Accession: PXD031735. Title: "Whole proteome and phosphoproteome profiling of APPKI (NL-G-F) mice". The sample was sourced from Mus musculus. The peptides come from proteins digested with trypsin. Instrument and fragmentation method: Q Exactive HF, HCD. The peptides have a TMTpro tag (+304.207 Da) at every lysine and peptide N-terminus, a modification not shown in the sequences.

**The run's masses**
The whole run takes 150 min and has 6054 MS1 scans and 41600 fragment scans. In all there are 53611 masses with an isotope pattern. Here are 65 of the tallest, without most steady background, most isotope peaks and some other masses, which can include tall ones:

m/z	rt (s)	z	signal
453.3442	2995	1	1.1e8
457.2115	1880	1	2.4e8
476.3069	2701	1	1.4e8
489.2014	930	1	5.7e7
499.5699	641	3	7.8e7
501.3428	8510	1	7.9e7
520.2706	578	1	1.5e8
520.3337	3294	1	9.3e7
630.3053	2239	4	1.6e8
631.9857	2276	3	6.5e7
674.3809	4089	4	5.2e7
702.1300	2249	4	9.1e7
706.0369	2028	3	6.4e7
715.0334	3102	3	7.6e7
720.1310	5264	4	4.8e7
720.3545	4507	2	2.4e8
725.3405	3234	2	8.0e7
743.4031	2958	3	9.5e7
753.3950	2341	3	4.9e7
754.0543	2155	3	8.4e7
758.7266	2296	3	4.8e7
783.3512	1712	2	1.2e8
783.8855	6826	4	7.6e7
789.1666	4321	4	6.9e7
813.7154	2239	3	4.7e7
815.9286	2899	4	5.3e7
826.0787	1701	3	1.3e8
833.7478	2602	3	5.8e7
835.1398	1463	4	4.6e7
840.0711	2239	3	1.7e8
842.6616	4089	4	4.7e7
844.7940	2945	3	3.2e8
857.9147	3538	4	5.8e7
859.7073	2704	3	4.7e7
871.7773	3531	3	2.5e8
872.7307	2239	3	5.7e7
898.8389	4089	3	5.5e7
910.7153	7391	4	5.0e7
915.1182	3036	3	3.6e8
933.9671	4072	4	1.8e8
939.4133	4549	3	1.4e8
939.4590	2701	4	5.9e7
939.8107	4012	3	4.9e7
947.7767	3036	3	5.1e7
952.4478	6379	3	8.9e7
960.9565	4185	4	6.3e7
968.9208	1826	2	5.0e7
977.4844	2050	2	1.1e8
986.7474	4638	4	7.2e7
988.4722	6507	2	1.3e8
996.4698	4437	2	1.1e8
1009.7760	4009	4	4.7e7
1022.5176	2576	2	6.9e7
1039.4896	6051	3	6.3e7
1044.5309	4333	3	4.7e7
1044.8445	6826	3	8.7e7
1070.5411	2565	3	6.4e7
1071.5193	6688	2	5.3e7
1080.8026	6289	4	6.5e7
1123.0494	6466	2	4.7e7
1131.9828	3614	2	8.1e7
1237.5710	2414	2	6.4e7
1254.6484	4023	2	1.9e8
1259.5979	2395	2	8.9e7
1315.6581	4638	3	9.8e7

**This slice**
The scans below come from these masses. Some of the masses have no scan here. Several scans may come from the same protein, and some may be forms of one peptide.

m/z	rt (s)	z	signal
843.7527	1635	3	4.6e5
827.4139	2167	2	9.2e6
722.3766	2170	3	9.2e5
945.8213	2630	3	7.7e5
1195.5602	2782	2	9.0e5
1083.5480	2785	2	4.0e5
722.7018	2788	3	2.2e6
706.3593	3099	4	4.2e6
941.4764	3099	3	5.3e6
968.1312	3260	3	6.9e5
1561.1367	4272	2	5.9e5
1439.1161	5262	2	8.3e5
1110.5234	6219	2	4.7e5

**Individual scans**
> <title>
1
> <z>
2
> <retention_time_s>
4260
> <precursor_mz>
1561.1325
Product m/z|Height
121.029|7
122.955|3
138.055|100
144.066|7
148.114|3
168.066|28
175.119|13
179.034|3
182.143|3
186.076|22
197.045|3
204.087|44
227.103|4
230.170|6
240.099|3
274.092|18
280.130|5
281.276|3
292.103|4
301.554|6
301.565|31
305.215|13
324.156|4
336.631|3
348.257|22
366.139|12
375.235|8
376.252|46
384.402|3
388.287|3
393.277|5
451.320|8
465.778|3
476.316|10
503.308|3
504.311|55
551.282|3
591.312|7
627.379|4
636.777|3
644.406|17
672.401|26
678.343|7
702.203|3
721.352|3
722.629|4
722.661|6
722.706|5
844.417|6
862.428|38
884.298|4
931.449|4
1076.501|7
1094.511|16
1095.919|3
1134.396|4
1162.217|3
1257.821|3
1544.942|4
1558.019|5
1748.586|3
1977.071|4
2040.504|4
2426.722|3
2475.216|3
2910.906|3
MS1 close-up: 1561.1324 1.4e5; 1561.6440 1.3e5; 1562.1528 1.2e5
Matched peaks:
mz,ion
175.119,y(1)
375.235,y(3)
591.312,y(5)
678.343,y(6)
862.428,y(8)
376.252,b(1)
504.311,b(2)
672.401,b(4)
844.417,y(8)-H2O
931.449,y(9)-H3PO4
1094.511,y(10)-H3PO4
348.257,a(1)
476.316,a(2)
644.406,a(4)
324.156,PPE internal
551.282,PPELN internal
305.215,cleaved tag
Possible peptides:
1) AQPAPPELNS[+79.9663]ES[+79.9663]EDYS[+79.9663]PSSSETVR, 0.90
Source protein: Serine/threonine-protein kinase DCLK1 (Dclk1, Q9JLM8)

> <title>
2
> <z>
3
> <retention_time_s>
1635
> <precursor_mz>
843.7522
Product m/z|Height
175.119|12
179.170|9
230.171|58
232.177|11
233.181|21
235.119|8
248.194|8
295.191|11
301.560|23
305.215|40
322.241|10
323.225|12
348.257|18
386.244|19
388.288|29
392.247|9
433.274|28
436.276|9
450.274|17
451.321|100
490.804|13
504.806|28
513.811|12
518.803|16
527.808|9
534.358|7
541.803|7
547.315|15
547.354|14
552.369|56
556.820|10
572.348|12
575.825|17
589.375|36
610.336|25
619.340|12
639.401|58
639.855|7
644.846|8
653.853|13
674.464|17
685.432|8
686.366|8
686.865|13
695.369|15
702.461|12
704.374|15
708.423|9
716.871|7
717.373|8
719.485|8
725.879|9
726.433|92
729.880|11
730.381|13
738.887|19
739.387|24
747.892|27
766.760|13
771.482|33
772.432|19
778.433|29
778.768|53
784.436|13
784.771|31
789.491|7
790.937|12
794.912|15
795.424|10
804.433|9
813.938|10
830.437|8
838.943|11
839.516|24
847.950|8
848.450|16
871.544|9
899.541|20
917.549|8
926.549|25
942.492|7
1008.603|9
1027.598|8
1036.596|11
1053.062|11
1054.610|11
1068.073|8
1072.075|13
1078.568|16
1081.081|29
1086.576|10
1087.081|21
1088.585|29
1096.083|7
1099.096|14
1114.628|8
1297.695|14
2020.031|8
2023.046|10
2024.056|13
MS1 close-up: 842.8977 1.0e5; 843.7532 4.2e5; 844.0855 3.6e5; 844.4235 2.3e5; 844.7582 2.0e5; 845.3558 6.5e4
Matched peaks:
mz,ion
451.321,y(1)
552.369,y(2)
639.401,y(3)
726.433,y(4)
839.516,y(5)
926.549,y(6)
1027.598,y(7)
433.274,b(1)
589.375,b(2)
295.191,b(2)++
702.461,b(3)
534.358,y(2)-H2O
708.423,y(4)-H2O
1297.695,y(11)-H3PO4
572.348,b(2)-NH3
685.432,b(3)-NH3
771.482,b(4)-H3PO4
386.244,b(4)-H3PO4++
899.541,b(5)-H3PO4
450.274,b(5)-H3PO4++
1036.596,b(6)-H3PO4
518.803,b(6)-H3PO4++
547.315,b(7)-H3PO4++
575.825,b(8)-H3PO4++
619.340,b(9)-H3PO4++
674.464,a(3)
305.215,cleaved tag
Possible peptides:
1) QRIS[+79.9663]QHGGSS[+79.9663]TSLSSTK, 0.60
2) QRIS[+79.9663]QHGGS[+79.9663]STSLSSTK, 0.35
Positional isomers that this scan does not fully resolve.
Source protein: Serine/threonine-protein kinase DCLK1 (Dclk1, Q9JLM8)

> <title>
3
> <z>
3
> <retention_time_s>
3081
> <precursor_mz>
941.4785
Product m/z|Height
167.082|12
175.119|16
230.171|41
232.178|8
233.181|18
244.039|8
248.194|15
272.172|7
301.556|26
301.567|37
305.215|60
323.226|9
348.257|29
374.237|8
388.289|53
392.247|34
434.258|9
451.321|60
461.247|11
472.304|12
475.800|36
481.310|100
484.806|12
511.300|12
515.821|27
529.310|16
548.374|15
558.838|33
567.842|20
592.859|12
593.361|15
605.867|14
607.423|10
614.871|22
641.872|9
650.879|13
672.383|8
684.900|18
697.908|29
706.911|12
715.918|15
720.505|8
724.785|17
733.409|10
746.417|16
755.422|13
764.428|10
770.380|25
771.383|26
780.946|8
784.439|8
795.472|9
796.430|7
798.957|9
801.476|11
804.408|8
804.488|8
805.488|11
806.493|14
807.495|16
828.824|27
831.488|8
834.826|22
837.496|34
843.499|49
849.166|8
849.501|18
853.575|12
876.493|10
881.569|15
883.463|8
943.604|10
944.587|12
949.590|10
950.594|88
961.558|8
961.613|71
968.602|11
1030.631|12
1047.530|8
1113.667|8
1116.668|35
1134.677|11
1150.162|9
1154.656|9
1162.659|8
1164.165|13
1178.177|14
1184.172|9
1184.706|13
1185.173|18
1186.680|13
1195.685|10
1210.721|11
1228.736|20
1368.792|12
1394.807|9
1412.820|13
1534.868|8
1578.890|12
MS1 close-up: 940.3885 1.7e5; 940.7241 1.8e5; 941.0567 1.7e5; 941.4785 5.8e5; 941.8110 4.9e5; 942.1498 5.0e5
Matched peaks:
mz,ion
451.321,y(1)
607.423,y(2)
720.505,y(3)
961.613,y(6)
481.310,y(6)++
392.247,b(1)
881.569,b(3)
968.602,b(4)
484.806,b(4)++
943.604,y(6)-H2O
944.587,y(6)-NH3
472.304,y(6)-H2O++
1030.631,y(7)-H3PO4
515.821,y(7)-H3PO4++
1228.736,y(9)-H3PO4
614.871,y(9)-H3PO4++
950.594,b(4)-H2O
475.800,b(4)-H2O++
1134.677,b(6)-H3PO4
567.842,b(6)-H3PO4++
853.575,a(3)
511.300,PGSLR internal
305.215,cleaved tag
Possible peptides:
1) SGKSPS[+79.9663]PS[+79.9663]PTS[+79.9663]PGSLRK, 0.70
2) SGKS[+79.9663]PSPS[+79.9663]PTS[+79.9663]PGSLRK, 0.15
3) SGKS[+79.9663]PS[+79.9663]PSPTS[+79.9663]PGSLRK, 0.10
Positional isomers that this scan does not fully resolve.
Source protein: Serine/threonine-protein kinase DCLK1 (Dclk1, Q9JLM8)

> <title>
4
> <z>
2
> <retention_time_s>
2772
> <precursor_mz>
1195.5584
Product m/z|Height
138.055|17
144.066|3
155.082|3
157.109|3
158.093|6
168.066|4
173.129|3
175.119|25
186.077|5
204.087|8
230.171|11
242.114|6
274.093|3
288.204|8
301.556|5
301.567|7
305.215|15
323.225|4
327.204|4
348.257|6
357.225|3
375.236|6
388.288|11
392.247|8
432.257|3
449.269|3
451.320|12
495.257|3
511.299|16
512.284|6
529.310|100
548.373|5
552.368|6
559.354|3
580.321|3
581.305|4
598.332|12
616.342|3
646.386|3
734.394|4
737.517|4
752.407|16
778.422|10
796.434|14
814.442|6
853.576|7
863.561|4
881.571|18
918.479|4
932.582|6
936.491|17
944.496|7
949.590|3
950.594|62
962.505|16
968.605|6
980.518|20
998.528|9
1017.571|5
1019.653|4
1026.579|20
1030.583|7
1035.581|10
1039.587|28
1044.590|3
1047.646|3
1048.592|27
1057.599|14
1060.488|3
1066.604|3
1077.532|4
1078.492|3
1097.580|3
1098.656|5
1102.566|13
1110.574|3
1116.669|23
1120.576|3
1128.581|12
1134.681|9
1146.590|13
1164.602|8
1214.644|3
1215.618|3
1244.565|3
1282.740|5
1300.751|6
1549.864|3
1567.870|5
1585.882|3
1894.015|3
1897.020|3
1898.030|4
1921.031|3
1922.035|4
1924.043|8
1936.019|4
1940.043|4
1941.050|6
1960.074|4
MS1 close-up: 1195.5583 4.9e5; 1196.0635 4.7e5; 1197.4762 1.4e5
Matched peaks:
mz,ion
175.119,y(1)
288.204,y(2)
375.236,y(3)
432.257,y(4)
529.310,y(5)
616.342,y(6)
814.442,y(8)
1078.492,y(10)
392.247,b(1)
449.269,b(2)
881.571,b(3)
157.109,y(1)-H2O
158.093,y(1)-NH3
357.225,y(3)-H2O
511.299,y(5)-H2O
512.284,y(5)-NH3
598.332,y(6)-H2O
796.434,y(8)-H2O
980.518,y(10)-H3PO4
1060.488,y(10)-H2O
1244.565,y(12)-H3PO4
863.561,b(3)-H2O
950.594,b(4)-H3PO4
1047.646,b(5)-H3PO4
1214.644,b(6)-H3PO4
853.576,a(3)
155.082,PG internal
242.114,SPG internal
305.215,cleaved tag
Possible peptides:
1) SGKS[+79.9663]PS[+79.9663]PS[+79.9663]PTSPGSLR, 0.45
2) SGKS[+79.9663]PS[+79.9663]PSPTS[+79.9663]PGSLR, 0.45
Positional isomers that this scan does not fully resolve.
Source protein: Serine/threonine-protein kinase DCLK1 (Dclk1, Q9JLM8)

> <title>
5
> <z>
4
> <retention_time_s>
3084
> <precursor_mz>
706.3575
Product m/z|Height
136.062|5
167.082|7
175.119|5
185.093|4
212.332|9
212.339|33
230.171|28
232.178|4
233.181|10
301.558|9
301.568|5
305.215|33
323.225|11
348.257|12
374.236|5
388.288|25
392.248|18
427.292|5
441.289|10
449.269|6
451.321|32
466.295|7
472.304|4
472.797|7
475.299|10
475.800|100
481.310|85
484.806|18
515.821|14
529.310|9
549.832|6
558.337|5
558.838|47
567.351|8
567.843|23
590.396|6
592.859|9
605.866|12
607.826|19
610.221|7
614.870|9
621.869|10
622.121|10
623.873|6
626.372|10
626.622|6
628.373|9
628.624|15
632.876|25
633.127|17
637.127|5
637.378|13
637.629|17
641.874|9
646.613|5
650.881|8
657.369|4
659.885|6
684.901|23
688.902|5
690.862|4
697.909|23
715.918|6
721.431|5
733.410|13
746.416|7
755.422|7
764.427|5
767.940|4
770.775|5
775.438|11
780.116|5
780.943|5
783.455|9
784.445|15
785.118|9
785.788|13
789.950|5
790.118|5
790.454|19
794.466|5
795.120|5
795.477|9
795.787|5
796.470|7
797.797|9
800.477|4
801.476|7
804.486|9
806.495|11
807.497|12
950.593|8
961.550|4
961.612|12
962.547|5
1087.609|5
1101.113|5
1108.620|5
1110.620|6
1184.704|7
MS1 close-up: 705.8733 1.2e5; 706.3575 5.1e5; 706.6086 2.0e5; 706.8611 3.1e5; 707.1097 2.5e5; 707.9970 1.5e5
Matched peaks:
mz,ion
451.321,y(1)
961.612,y(6)
481.310,y(6)++
392.248,b(1)
449.269,b(2)
441.289,b(3)++
590.396,y(2)-NH3
472.304,y(6)-H2O++
472.797,y(6)-NH3++
515.821,y(7)-H3PO4++
614.870,y(9)-H3PO4++
950.593,b(4)-H3PO4
475.800,b(4)-H3PO4++
607.826,b(6)-H3PO4++
305.215,cleaved tag
Possible peptides:
1) SGKS[+79.9663]PS[+79.9663]PSPTS[+79.9663]PGSLRK, 0.35
2) SGKS[+79.9663]PSPS[+79.9663]PTS[+79.9663]PGSLRK, 0.30
3) SGKSPS[+79.9663]PS[+79.9663]PTS[+79.9663]PGSLRK, 0.20
4) other, 0.15
Positional isomers that this scan does not fully resolve.
Source protein: Serine/threonine-protein kinase DCLK1 (Dclk1, Q9JLM8)

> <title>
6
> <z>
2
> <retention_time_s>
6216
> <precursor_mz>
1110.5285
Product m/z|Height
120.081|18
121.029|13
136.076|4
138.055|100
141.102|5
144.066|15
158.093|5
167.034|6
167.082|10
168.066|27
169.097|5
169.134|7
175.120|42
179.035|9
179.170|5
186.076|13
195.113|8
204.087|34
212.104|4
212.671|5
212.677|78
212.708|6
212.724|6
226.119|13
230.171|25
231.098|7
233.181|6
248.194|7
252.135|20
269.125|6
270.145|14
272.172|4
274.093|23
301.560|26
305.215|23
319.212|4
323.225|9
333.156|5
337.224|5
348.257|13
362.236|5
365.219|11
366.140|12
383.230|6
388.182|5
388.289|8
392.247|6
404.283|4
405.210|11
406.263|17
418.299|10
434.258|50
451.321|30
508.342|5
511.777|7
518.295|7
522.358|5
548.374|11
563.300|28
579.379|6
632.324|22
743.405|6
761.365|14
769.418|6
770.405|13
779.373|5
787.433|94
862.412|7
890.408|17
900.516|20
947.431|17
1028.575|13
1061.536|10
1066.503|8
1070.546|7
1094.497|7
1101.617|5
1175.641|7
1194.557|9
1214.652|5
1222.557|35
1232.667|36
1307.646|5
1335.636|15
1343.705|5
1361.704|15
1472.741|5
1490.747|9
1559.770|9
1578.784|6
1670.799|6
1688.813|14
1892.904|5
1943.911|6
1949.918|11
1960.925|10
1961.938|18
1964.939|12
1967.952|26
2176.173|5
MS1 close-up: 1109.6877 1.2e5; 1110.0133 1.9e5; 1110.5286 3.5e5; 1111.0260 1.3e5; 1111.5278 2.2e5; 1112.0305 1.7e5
Matched peaks:
mz,ion
175.120,y(1)
405.210,y(3)
518.295,y(4)
787.433,y(7)
900.516,y(8)
1028.575,y(9)
1175.641,y(10)
1232.667,y(11)
1361.704,y(12)
1490.747,y(13)
434.258,b(1)
563.300,b(2)
158.093,y(1)-NH3
388.182,y(3)-NH3
769.418,y(7)-H2O
770.405,y(7)-NH3
1214.652,y(11)-H2O
1343.705,y(12)-H2O
1472.741,y(13)-H2O
1559.770,y(14)-H3PO4
1688.813,y(15)-H3PO4
632.324,b(3)-H3PO4
761.365,b(4)-H3PO4
890.408,b(5)-H3PO4
947.431,b(6)-H3PO4
1094.497,b(7)-H3PO4
1222.557,b(8)-H3PO4
1335.636,b(9)-H3PO4
406.263,a(1)
1061.536,prec-H3PO4++
141.102,PA-CO internal
169.097,PA internal
231.098,TE internal
252.135,PAT-H2O internal
270.145,PAT internal
333.156,GFQ internal
383.230,IPAT internal
120.081,Imm-F
305.215,cleaved tag
Possible peptides:
1) EES[+79.9663]EEGFQIPATITER, 0.99
Source protein: Serine/threonine-protein kinase DCLK1 (Dclk1, Q9JLM8)

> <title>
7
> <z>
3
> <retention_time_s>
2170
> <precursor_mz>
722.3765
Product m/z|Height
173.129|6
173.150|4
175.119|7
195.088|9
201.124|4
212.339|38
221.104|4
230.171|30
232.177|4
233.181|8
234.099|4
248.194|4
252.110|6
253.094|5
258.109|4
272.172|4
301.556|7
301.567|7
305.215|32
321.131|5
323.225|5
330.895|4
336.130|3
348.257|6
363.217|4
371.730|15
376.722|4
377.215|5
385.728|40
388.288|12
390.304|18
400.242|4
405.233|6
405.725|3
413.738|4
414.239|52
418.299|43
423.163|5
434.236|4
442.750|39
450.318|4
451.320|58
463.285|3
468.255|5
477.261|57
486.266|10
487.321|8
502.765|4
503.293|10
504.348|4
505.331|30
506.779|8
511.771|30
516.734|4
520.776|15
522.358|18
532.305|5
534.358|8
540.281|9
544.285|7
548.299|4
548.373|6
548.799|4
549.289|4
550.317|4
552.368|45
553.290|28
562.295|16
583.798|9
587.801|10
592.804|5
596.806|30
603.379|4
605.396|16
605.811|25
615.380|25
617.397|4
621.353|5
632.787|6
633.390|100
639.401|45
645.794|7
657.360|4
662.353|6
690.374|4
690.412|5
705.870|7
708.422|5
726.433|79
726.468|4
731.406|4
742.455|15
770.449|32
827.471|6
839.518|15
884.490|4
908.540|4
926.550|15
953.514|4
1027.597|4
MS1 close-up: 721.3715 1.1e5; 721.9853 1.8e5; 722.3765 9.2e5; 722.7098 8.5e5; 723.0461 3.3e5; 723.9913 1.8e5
Matched peaks:
mz,ion
451.320,y(1)
552.368,y(2)
639.401,y(3)
726.433,y(4)
839.518,y(5)
926.550,y(6)
1027.597,y(7)
418.299,b(1)
505.331,b(2)
633.390,b(3)
770.449,b(4)
385.728,b(4)++
827.471,b(5)
414.239,b(5)++
884.490,b(6)
442.750,b(6)++
486.266,b(7)++
534.358,y(2)-H2O
708.422,y(4)-H2O
908.540,y(6)-H2O
487.321,b(2)-H2O
615.380,b(3)-H2O
376.722,b(4)-H2O++
377.215,b(4)-NH3++
405.233,b(5)-H2O++
405.725,b(5)-NH3++
434.236,b(6)-NH3++
953.514,b(7)-H2O
477.261,b(7)-H2O++
520.776,b(8)-H3PO4++
390.304,a(1)
605.396,a(3)
742.455,a(4)
173.129,SL-CO internal
195.088,HG internal
201.124,SL internal
252.110,HGG internal
305.215,cleaved tag
Possible peptides:
1) ISQHGGSS[+79.9663]TSLSSTK, 0.50
2) ISQHGGS[+79.9663]STSLSSTK, 0.50
Positional isomers that this scan does not fully resolve.
Source protein: Serine/threonine-protein kinase DCLK1 (Dclk1, Q9JLM8)

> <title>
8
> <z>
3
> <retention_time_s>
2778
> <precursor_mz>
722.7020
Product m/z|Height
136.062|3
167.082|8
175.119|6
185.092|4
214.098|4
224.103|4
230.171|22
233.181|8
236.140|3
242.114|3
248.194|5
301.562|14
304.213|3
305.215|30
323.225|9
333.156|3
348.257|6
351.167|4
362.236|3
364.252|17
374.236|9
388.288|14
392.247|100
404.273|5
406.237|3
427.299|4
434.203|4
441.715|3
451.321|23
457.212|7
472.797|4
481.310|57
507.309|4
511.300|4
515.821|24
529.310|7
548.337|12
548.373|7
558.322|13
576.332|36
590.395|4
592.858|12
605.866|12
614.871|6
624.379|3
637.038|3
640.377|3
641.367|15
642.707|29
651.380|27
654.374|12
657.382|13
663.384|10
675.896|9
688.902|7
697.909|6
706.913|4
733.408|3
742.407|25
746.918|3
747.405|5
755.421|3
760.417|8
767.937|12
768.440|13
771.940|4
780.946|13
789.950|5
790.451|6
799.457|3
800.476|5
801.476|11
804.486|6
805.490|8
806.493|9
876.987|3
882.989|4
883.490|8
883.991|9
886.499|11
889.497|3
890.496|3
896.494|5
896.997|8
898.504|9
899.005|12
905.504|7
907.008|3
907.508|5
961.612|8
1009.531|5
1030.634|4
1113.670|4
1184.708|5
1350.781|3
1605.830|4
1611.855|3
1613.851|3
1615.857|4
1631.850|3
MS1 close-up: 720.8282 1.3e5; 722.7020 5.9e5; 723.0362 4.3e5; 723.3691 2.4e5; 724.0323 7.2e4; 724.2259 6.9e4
Matched peaks:
mz,ion
451.321,y(1)
304.213,y(2)++
404.273,y(4)++
961.612,y(6)
481.310,y(6)++
392.247,b(1)
576.332,b(3)
590.395,y(2)-NH3
472.797,y(6)-NH3++
1030.634,y(7)-H3PO4
515.821,y(7)-H3PO4++
614.871,y(9)-H3PO4++
558.322,b(3)-H2O
742.407,b(5)-H3PO4
364.252,a(1)
548.337,a(3)
224.103,PGS-H2O internal
242.114,PGS internal
511.300,PGSLR internal
305.215,cleaved tag
Possible peptides:
1) SPSPS[+79.9663]PTS[+79.9663]PGSLRK, 0.70
2) SPS[+79.9663]PSPTS[+79.9663]PGSLRK, 0.20
3) SPSPSPT[+79.9663]S[+79.9663]PGSLRK, 0.05
Positional isomers that this scan does not fully resolve.
Source protein: Serine/threonine-protein kinase DCLK1 (Dclk1, Q9JLM8)

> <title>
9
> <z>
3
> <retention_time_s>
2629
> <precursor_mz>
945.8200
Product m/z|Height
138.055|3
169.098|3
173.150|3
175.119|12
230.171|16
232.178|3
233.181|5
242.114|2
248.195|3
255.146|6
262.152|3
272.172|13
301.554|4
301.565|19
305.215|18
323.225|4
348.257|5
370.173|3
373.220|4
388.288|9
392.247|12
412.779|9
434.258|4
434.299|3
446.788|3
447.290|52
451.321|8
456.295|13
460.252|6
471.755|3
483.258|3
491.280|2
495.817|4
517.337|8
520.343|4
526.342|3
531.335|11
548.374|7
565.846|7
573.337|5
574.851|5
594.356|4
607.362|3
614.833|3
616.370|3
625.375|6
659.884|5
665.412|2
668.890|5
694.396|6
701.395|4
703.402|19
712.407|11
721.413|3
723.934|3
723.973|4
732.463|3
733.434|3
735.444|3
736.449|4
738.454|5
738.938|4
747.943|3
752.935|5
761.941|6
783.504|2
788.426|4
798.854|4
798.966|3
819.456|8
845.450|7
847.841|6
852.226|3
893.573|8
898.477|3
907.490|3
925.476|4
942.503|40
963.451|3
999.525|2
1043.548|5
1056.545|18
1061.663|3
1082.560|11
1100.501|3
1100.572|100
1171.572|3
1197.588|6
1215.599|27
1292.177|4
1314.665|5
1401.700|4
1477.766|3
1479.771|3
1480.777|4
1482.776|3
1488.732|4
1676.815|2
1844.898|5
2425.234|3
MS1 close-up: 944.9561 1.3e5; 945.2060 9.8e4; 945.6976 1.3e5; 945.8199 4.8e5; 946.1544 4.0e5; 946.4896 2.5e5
Matched peaks:
mz,ion
175.119,y(1)
272.172,y(2)
373.220,y(3)
460.252,y(4)
573.337,y(5)
701.395,y(6)
788.426,y(7)
845.450,y(8)
942.503,y(9)
471.755,y(9)++
1043.548,y(10)
1100.572,y(11)
1215.599,y(12)
1314.665,y(13)
1401.700,y(14)
1488.732,y(15)
392.247,b(1)
412.779,b(2)++
456.295,b(3)++
255.146,y(2)-NH3
925.476,y(9)-NH3
1082.560,y(11)-H2O
1197.588,y(12)-H2O
893.573,b(3)-H2O
447.290,b(3)-H2O++
495.817,b(4)-H2O++
1061.663,b(5)-H2O
531.335,b(5)-H2O++
574.851,b(6)-H2O++
625.375,b(7)-H3PO4++
668.890,b(8)-H3PO4++
712.407,b(9)-H3PO4++
761.941,b(10)-H3PO4++
819.456,b(11)-H3PO4++
169.098,PA internal
242.114,PGS internal
370.173,PGSQ internal
483.258,PGSQL internal
520.343,KS internal
305.215,cleaved tag
Possible peptides:
1) SKSPAST[+79.9663]SSVN[+0.9840]GTPGSQLSTPR, 0.90
Source protein: Serine/threonine-protein kinase DCLK1 (Dclk1, Q9JLM8)

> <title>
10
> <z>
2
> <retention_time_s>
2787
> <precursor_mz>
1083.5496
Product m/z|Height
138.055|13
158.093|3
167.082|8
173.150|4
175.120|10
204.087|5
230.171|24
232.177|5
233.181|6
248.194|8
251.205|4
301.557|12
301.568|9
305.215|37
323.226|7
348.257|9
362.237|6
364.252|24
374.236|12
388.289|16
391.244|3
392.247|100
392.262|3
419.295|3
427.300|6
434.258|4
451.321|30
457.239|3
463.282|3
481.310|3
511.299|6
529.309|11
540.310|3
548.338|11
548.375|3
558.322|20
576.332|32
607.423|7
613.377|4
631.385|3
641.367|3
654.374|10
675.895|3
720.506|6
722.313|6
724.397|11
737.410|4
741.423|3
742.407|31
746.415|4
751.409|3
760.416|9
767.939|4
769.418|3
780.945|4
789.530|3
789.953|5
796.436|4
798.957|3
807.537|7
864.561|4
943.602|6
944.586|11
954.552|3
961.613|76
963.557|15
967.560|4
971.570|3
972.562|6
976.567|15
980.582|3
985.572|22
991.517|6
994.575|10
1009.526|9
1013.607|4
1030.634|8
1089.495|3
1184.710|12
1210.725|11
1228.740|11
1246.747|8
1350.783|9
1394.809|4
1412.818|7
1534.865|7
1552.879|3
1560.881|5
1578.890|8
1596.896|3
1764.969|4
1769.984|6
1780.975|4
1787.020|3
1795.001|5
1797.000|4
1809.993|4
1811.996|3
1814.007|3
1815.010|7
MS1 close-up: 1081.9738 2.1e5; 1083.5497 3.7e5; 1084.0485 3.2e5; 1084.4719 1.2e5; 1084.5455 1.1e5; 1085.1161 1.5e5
Matched peaks:
mz,ion
451.321,y(1)
607.423,y(2)
720.506,y(3)
807.537,y(4)
864.561,y(5)
961.613,y(6)
789.530,y(4)-H2O
943.602,y(6)-H2O
944.586,y(6)-NH3
1030.634,y(7)-H3PO4
1228.740,y(9)-H3PO4
1412.818,y(11)-H3PO4
1596.896,y(13)-H3PO4
798.957,y(13)-H3PO4++
558.322,b(3)-H3PO4
742.407,b(5)-H3PO4
511.299,PGSLR internal
305.215,cleaved tag
Possible peptides:
1) S[+79.9663]PSPSPTS[+79.9663]PGSLRK, 0.45
2) SPSPS[+79.9663]PTS[+79.9663]PGSLRK, 0.30
3) SPS[+79.9663]PSPTS[+79.9663]PGSLRK, 0.20
Positional isomers that this scan does not fully resolve.
Source protein: Serine/threonine-protein kinase DCLK1 (Dclk1, Q9JLM8)

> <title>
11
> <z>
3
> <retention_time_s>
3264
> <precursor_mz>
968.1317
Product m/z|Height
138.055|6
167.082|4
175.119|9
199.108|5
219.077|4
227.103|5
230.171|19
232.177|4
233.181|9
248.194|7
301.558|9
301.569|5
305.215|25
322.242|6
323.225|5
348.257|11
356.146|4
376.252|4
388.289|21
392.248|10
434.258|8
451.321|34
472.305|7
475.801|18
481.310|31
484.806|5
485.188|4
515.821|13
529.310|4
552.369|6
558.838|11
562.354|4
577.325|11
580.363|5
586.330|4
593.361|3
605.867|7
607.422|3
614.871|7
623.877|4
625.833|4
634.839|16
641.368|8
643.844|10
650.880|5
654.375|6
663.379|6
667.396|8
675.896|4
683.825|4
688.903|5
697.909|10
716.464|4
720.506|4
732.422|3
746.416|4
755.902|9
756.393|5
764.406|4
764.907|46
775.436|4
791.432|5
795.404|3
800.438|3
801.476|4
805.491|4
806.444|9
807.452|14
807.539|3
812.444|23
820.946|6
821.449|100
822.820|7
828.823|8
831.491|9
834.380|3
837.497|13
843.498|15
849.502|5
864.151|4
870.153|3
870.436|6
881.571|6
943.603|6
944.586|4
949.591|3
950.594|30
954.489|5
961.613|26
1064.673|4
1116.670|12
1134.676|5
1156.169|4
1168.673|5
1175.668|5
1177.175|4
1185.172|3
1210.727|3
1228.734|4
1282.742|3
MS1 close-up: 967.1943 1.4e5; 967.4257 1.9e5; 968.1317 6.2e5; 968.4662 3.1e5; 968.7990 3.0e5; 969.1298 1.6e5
Matched peaks:
mz,ion
451.321,y(1)
607.422,y(2)
720.506,y(3)
807.539,y(4)
961.613,y(6)
481.310,y(6)++
392.248,b(1)
881.571,b(3)
943.603,y(6)-H2O
944.586,y(6)-NH3
472.305,y(6)-H2O++
515.821,y(7)-H3PO4++
1228.734,y(9)-H3PO4
614.871,y(9)-H3PO4++
950.594,b(4)-H3PO4
475.801,b(4)-H3PO4++
305.215,cleaved tag
Possible peptides:
1) SGKS[+79.9663]PS[+79.9663]PS[+79.9663]PTS[+79.9663]PGSLRK, 0.80
2) other, 0.20
Source protein: Serine/threonine-protein kinase DCLK1 (Dclk1, Q9JLM8), if the peptide is right

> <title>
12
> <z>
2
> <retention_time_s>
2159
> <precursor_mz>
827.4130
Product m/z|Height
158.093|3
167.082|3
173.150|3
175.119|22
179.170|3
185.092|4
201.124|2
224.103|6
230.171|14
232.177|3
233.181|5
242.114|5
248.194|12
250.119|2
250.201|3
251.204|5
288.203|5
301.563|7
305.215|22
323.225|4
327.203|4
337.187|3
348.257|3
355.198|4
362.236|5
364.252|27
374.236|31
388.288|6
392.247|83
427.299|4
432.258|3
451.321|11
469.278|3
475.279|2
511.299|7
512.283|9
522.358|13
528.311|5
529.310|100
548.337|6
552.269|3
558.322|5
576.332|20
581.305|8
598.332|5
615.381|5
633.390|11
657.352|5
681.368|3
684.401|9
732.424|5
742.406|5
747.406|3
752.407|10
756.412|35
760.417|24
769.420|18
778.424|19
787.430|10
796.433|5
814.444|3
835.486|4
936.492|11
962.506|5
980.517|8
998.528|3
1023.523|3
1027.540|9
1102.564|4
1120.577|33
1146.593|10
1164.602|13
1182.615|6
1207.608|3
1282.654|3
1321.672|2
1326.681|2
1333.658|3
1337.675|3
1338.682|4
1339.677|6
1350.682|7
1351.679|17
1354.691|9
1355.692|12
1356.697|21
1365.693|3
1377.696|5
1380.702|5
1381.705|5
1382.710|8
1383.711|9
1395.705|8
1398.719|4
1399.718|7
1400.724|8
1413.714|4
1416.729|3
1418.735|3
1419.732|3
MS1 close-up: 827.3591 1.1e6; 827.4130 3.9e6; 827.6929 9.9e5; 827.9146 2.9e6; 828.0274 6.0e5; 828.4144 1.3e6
Matched peaks:
mz,ion
175.119,y(1)
288.203,y(2)
432.258,y(4)
529.310,y(5)
392.247,b(1)
576.332,b(3)
760.417,b(5)
158.093,y(1)-NH3
511.299,y(5)-H2O
512.283,y(5)-NH3
598.332,y(6)-H3PO4
796.433,y(8)-H3PO4
980.517,y(10)-H3PO4
1164.602,y(12)-H3PO4
558.322,b(3)-H2O
742.406,b(5)-H2O
1027.540,b(8)-H3PO4
364.252,a(1)
548.337,a(3)
732.424,a(5)
778.424,prec-H3PO4++
167.082,PS-H2O internal
185.092,PS internal
201.124,SL internal
224.103,PGS-H2O internal
242.114,PGS internal
355.198,PGSL internal
305.215,cleaved tag
Possible peptides:
1) SPSPSPTS[+79.9663]PGSLR, 0.95
Source protein: Serine/threonine-protein kinase DCLK1 (Dclk1, Q9JLM8)

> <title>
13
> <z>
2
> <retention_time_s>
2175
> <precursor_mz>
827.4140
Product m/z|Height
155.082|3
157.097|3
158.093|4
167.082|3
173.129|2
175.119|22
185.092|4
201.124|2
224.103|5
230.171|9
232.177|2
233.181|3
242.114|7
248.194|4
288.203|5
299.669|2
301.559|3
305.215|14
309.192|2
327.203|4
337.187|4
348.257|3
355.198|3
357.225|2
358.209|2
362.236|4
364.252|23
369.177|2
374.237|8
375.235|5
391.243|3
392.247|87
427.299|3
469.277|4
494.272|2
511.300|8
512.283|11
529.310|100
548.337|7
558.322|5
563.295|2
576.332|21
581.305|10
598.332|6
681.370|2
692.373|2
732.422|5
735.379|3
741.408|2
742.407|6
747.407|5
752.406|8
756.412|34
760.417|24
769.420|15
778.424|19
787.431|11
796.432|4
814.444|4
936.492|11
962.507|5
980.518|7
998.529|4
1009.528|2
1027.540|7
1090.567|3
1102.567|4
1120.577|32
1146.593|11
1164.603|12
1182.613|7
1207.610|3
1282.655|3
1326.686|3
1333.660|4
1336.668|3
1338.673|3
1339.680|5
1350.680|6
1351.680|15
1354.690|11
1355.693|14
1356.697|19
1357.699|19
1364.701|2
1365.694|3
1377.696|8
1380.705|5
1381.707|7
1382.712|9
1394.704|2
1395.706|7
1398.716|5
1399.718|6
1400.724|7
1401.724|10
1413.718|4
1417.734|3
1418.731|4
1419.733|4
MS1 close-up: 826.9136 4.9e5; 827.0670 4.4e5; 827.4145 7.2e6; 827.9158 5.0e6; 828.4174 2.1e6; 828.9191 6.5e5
Same precursor as scan 12 and at about the same time. The peaks in common include scan 12's b(1), b(3), b(5), y(1), y(2) and y(5).
Matched peaks:
mz,ion
175.119,y(1)
288.203,y(2)
375.235,y(3)
529.310,y(5)
392.247,b(1)
576.332,b(3)
760.417,b(5)
158.093,y(1)-NH3
357.225,y(3)-H2O
358.209,y(3)-NH3
511.300,y(5)-H2O
512.283,y(5)-NH3
598.332,y(6)-H3PO4
299.669,y(6)-H3PO4++
796.432,y(8)-H3PO4
980.518,y(10)-H3PO4
1164.603,y(12)-H3PO4
558.322,b(3)-H2O
742.407,b(5)-H2O
1027.540,b(8)-H3PO4
364.252,a(1)
548.337,a(3)
732.422,a(5)
778.424,prec-H3PO4++
155.082,PG internal
157.097,PS-CO internal
167.082,PS-H2O internal
173.129,SL-CO internal
185.092,PS internal
201.124,SL internal
224.103,PGS-H2O internal
242.114,PGS internal
355.198,PGSL internal
369.177,PSPS internal
305.215,cleaved tag
Possible peptides:
1) SPSPSPTS[+79.9663]PGSLR, 0.98
Source protein: Serine/threonine-protein kinase DCLK1 (Dclk1, Q9JLM8)

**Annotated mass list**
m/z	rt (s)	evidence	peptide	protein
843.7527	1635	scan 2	QRIS[+79.9663]QHGGSS[+79.9663]TSLSSTK (site uncertain)	Dclk1
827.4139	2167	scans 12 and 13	SPSPSPTS[+79.9663]PGSLR	Dclk1
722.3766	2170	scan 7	ISQHGGSS[+79.9663]TSLSSTK (site uncertain)	Dclk1
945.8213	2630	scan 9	SKSPAST[+79.9663]SSVN[+0.9840]GTPGSQLSTPR	Dclk1
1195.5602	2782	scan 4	SGKS[+79.9663]PS[+79.9663]PS[+79.9663]PTSPGSLR (site uncertain)	Dclk1
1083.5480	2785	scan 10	S[+79.9663]PSPSPTS[+79.9663]PGSLRK (site uncertain)	Dclk1
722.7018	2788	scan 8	SPSPS[+79.9663]PTS[+79.9663]PGSLRK (site uncertain)	Dclk1
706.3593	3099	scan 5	SGKS[+79.9663]PS[+79.9663]PSPTS[+79.9663]PGSLRK (site uncertain)	Dclk1
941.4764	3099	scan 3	SGKSPS[+79.9663]PS[+79.9663]PTS[+79.9663]PGSLRK (site uncertain)	Dclk1
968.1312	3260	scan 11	SGKS[+79.9663]PS[+79.9663]PS[+79.9663]PTS[+79.9663]PGSLRK (uncertain)	Dclk1, if the peptide is right
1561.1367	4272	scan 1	AQPAPPELNS[+79.9663]ES[+79.9663]EDYS[+79.9663]PSSSETVR	Dclk1
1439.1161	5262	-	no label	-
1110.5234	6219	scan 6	EES[+79.9663]EEGFQIPATITER	Dclk1

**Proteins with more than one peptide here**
- Scans 1, 2, 3, 4, 5, 6, 7, 8, 9, 10, 12 and 13: 9 peptides of Serine/threonine-protein kinase DCLK1 (Dclk1, Q9JLM8). These scans cover residues 305-360, 390-405 and 727-750 of its 756 residues. Scan 11 may belong here too.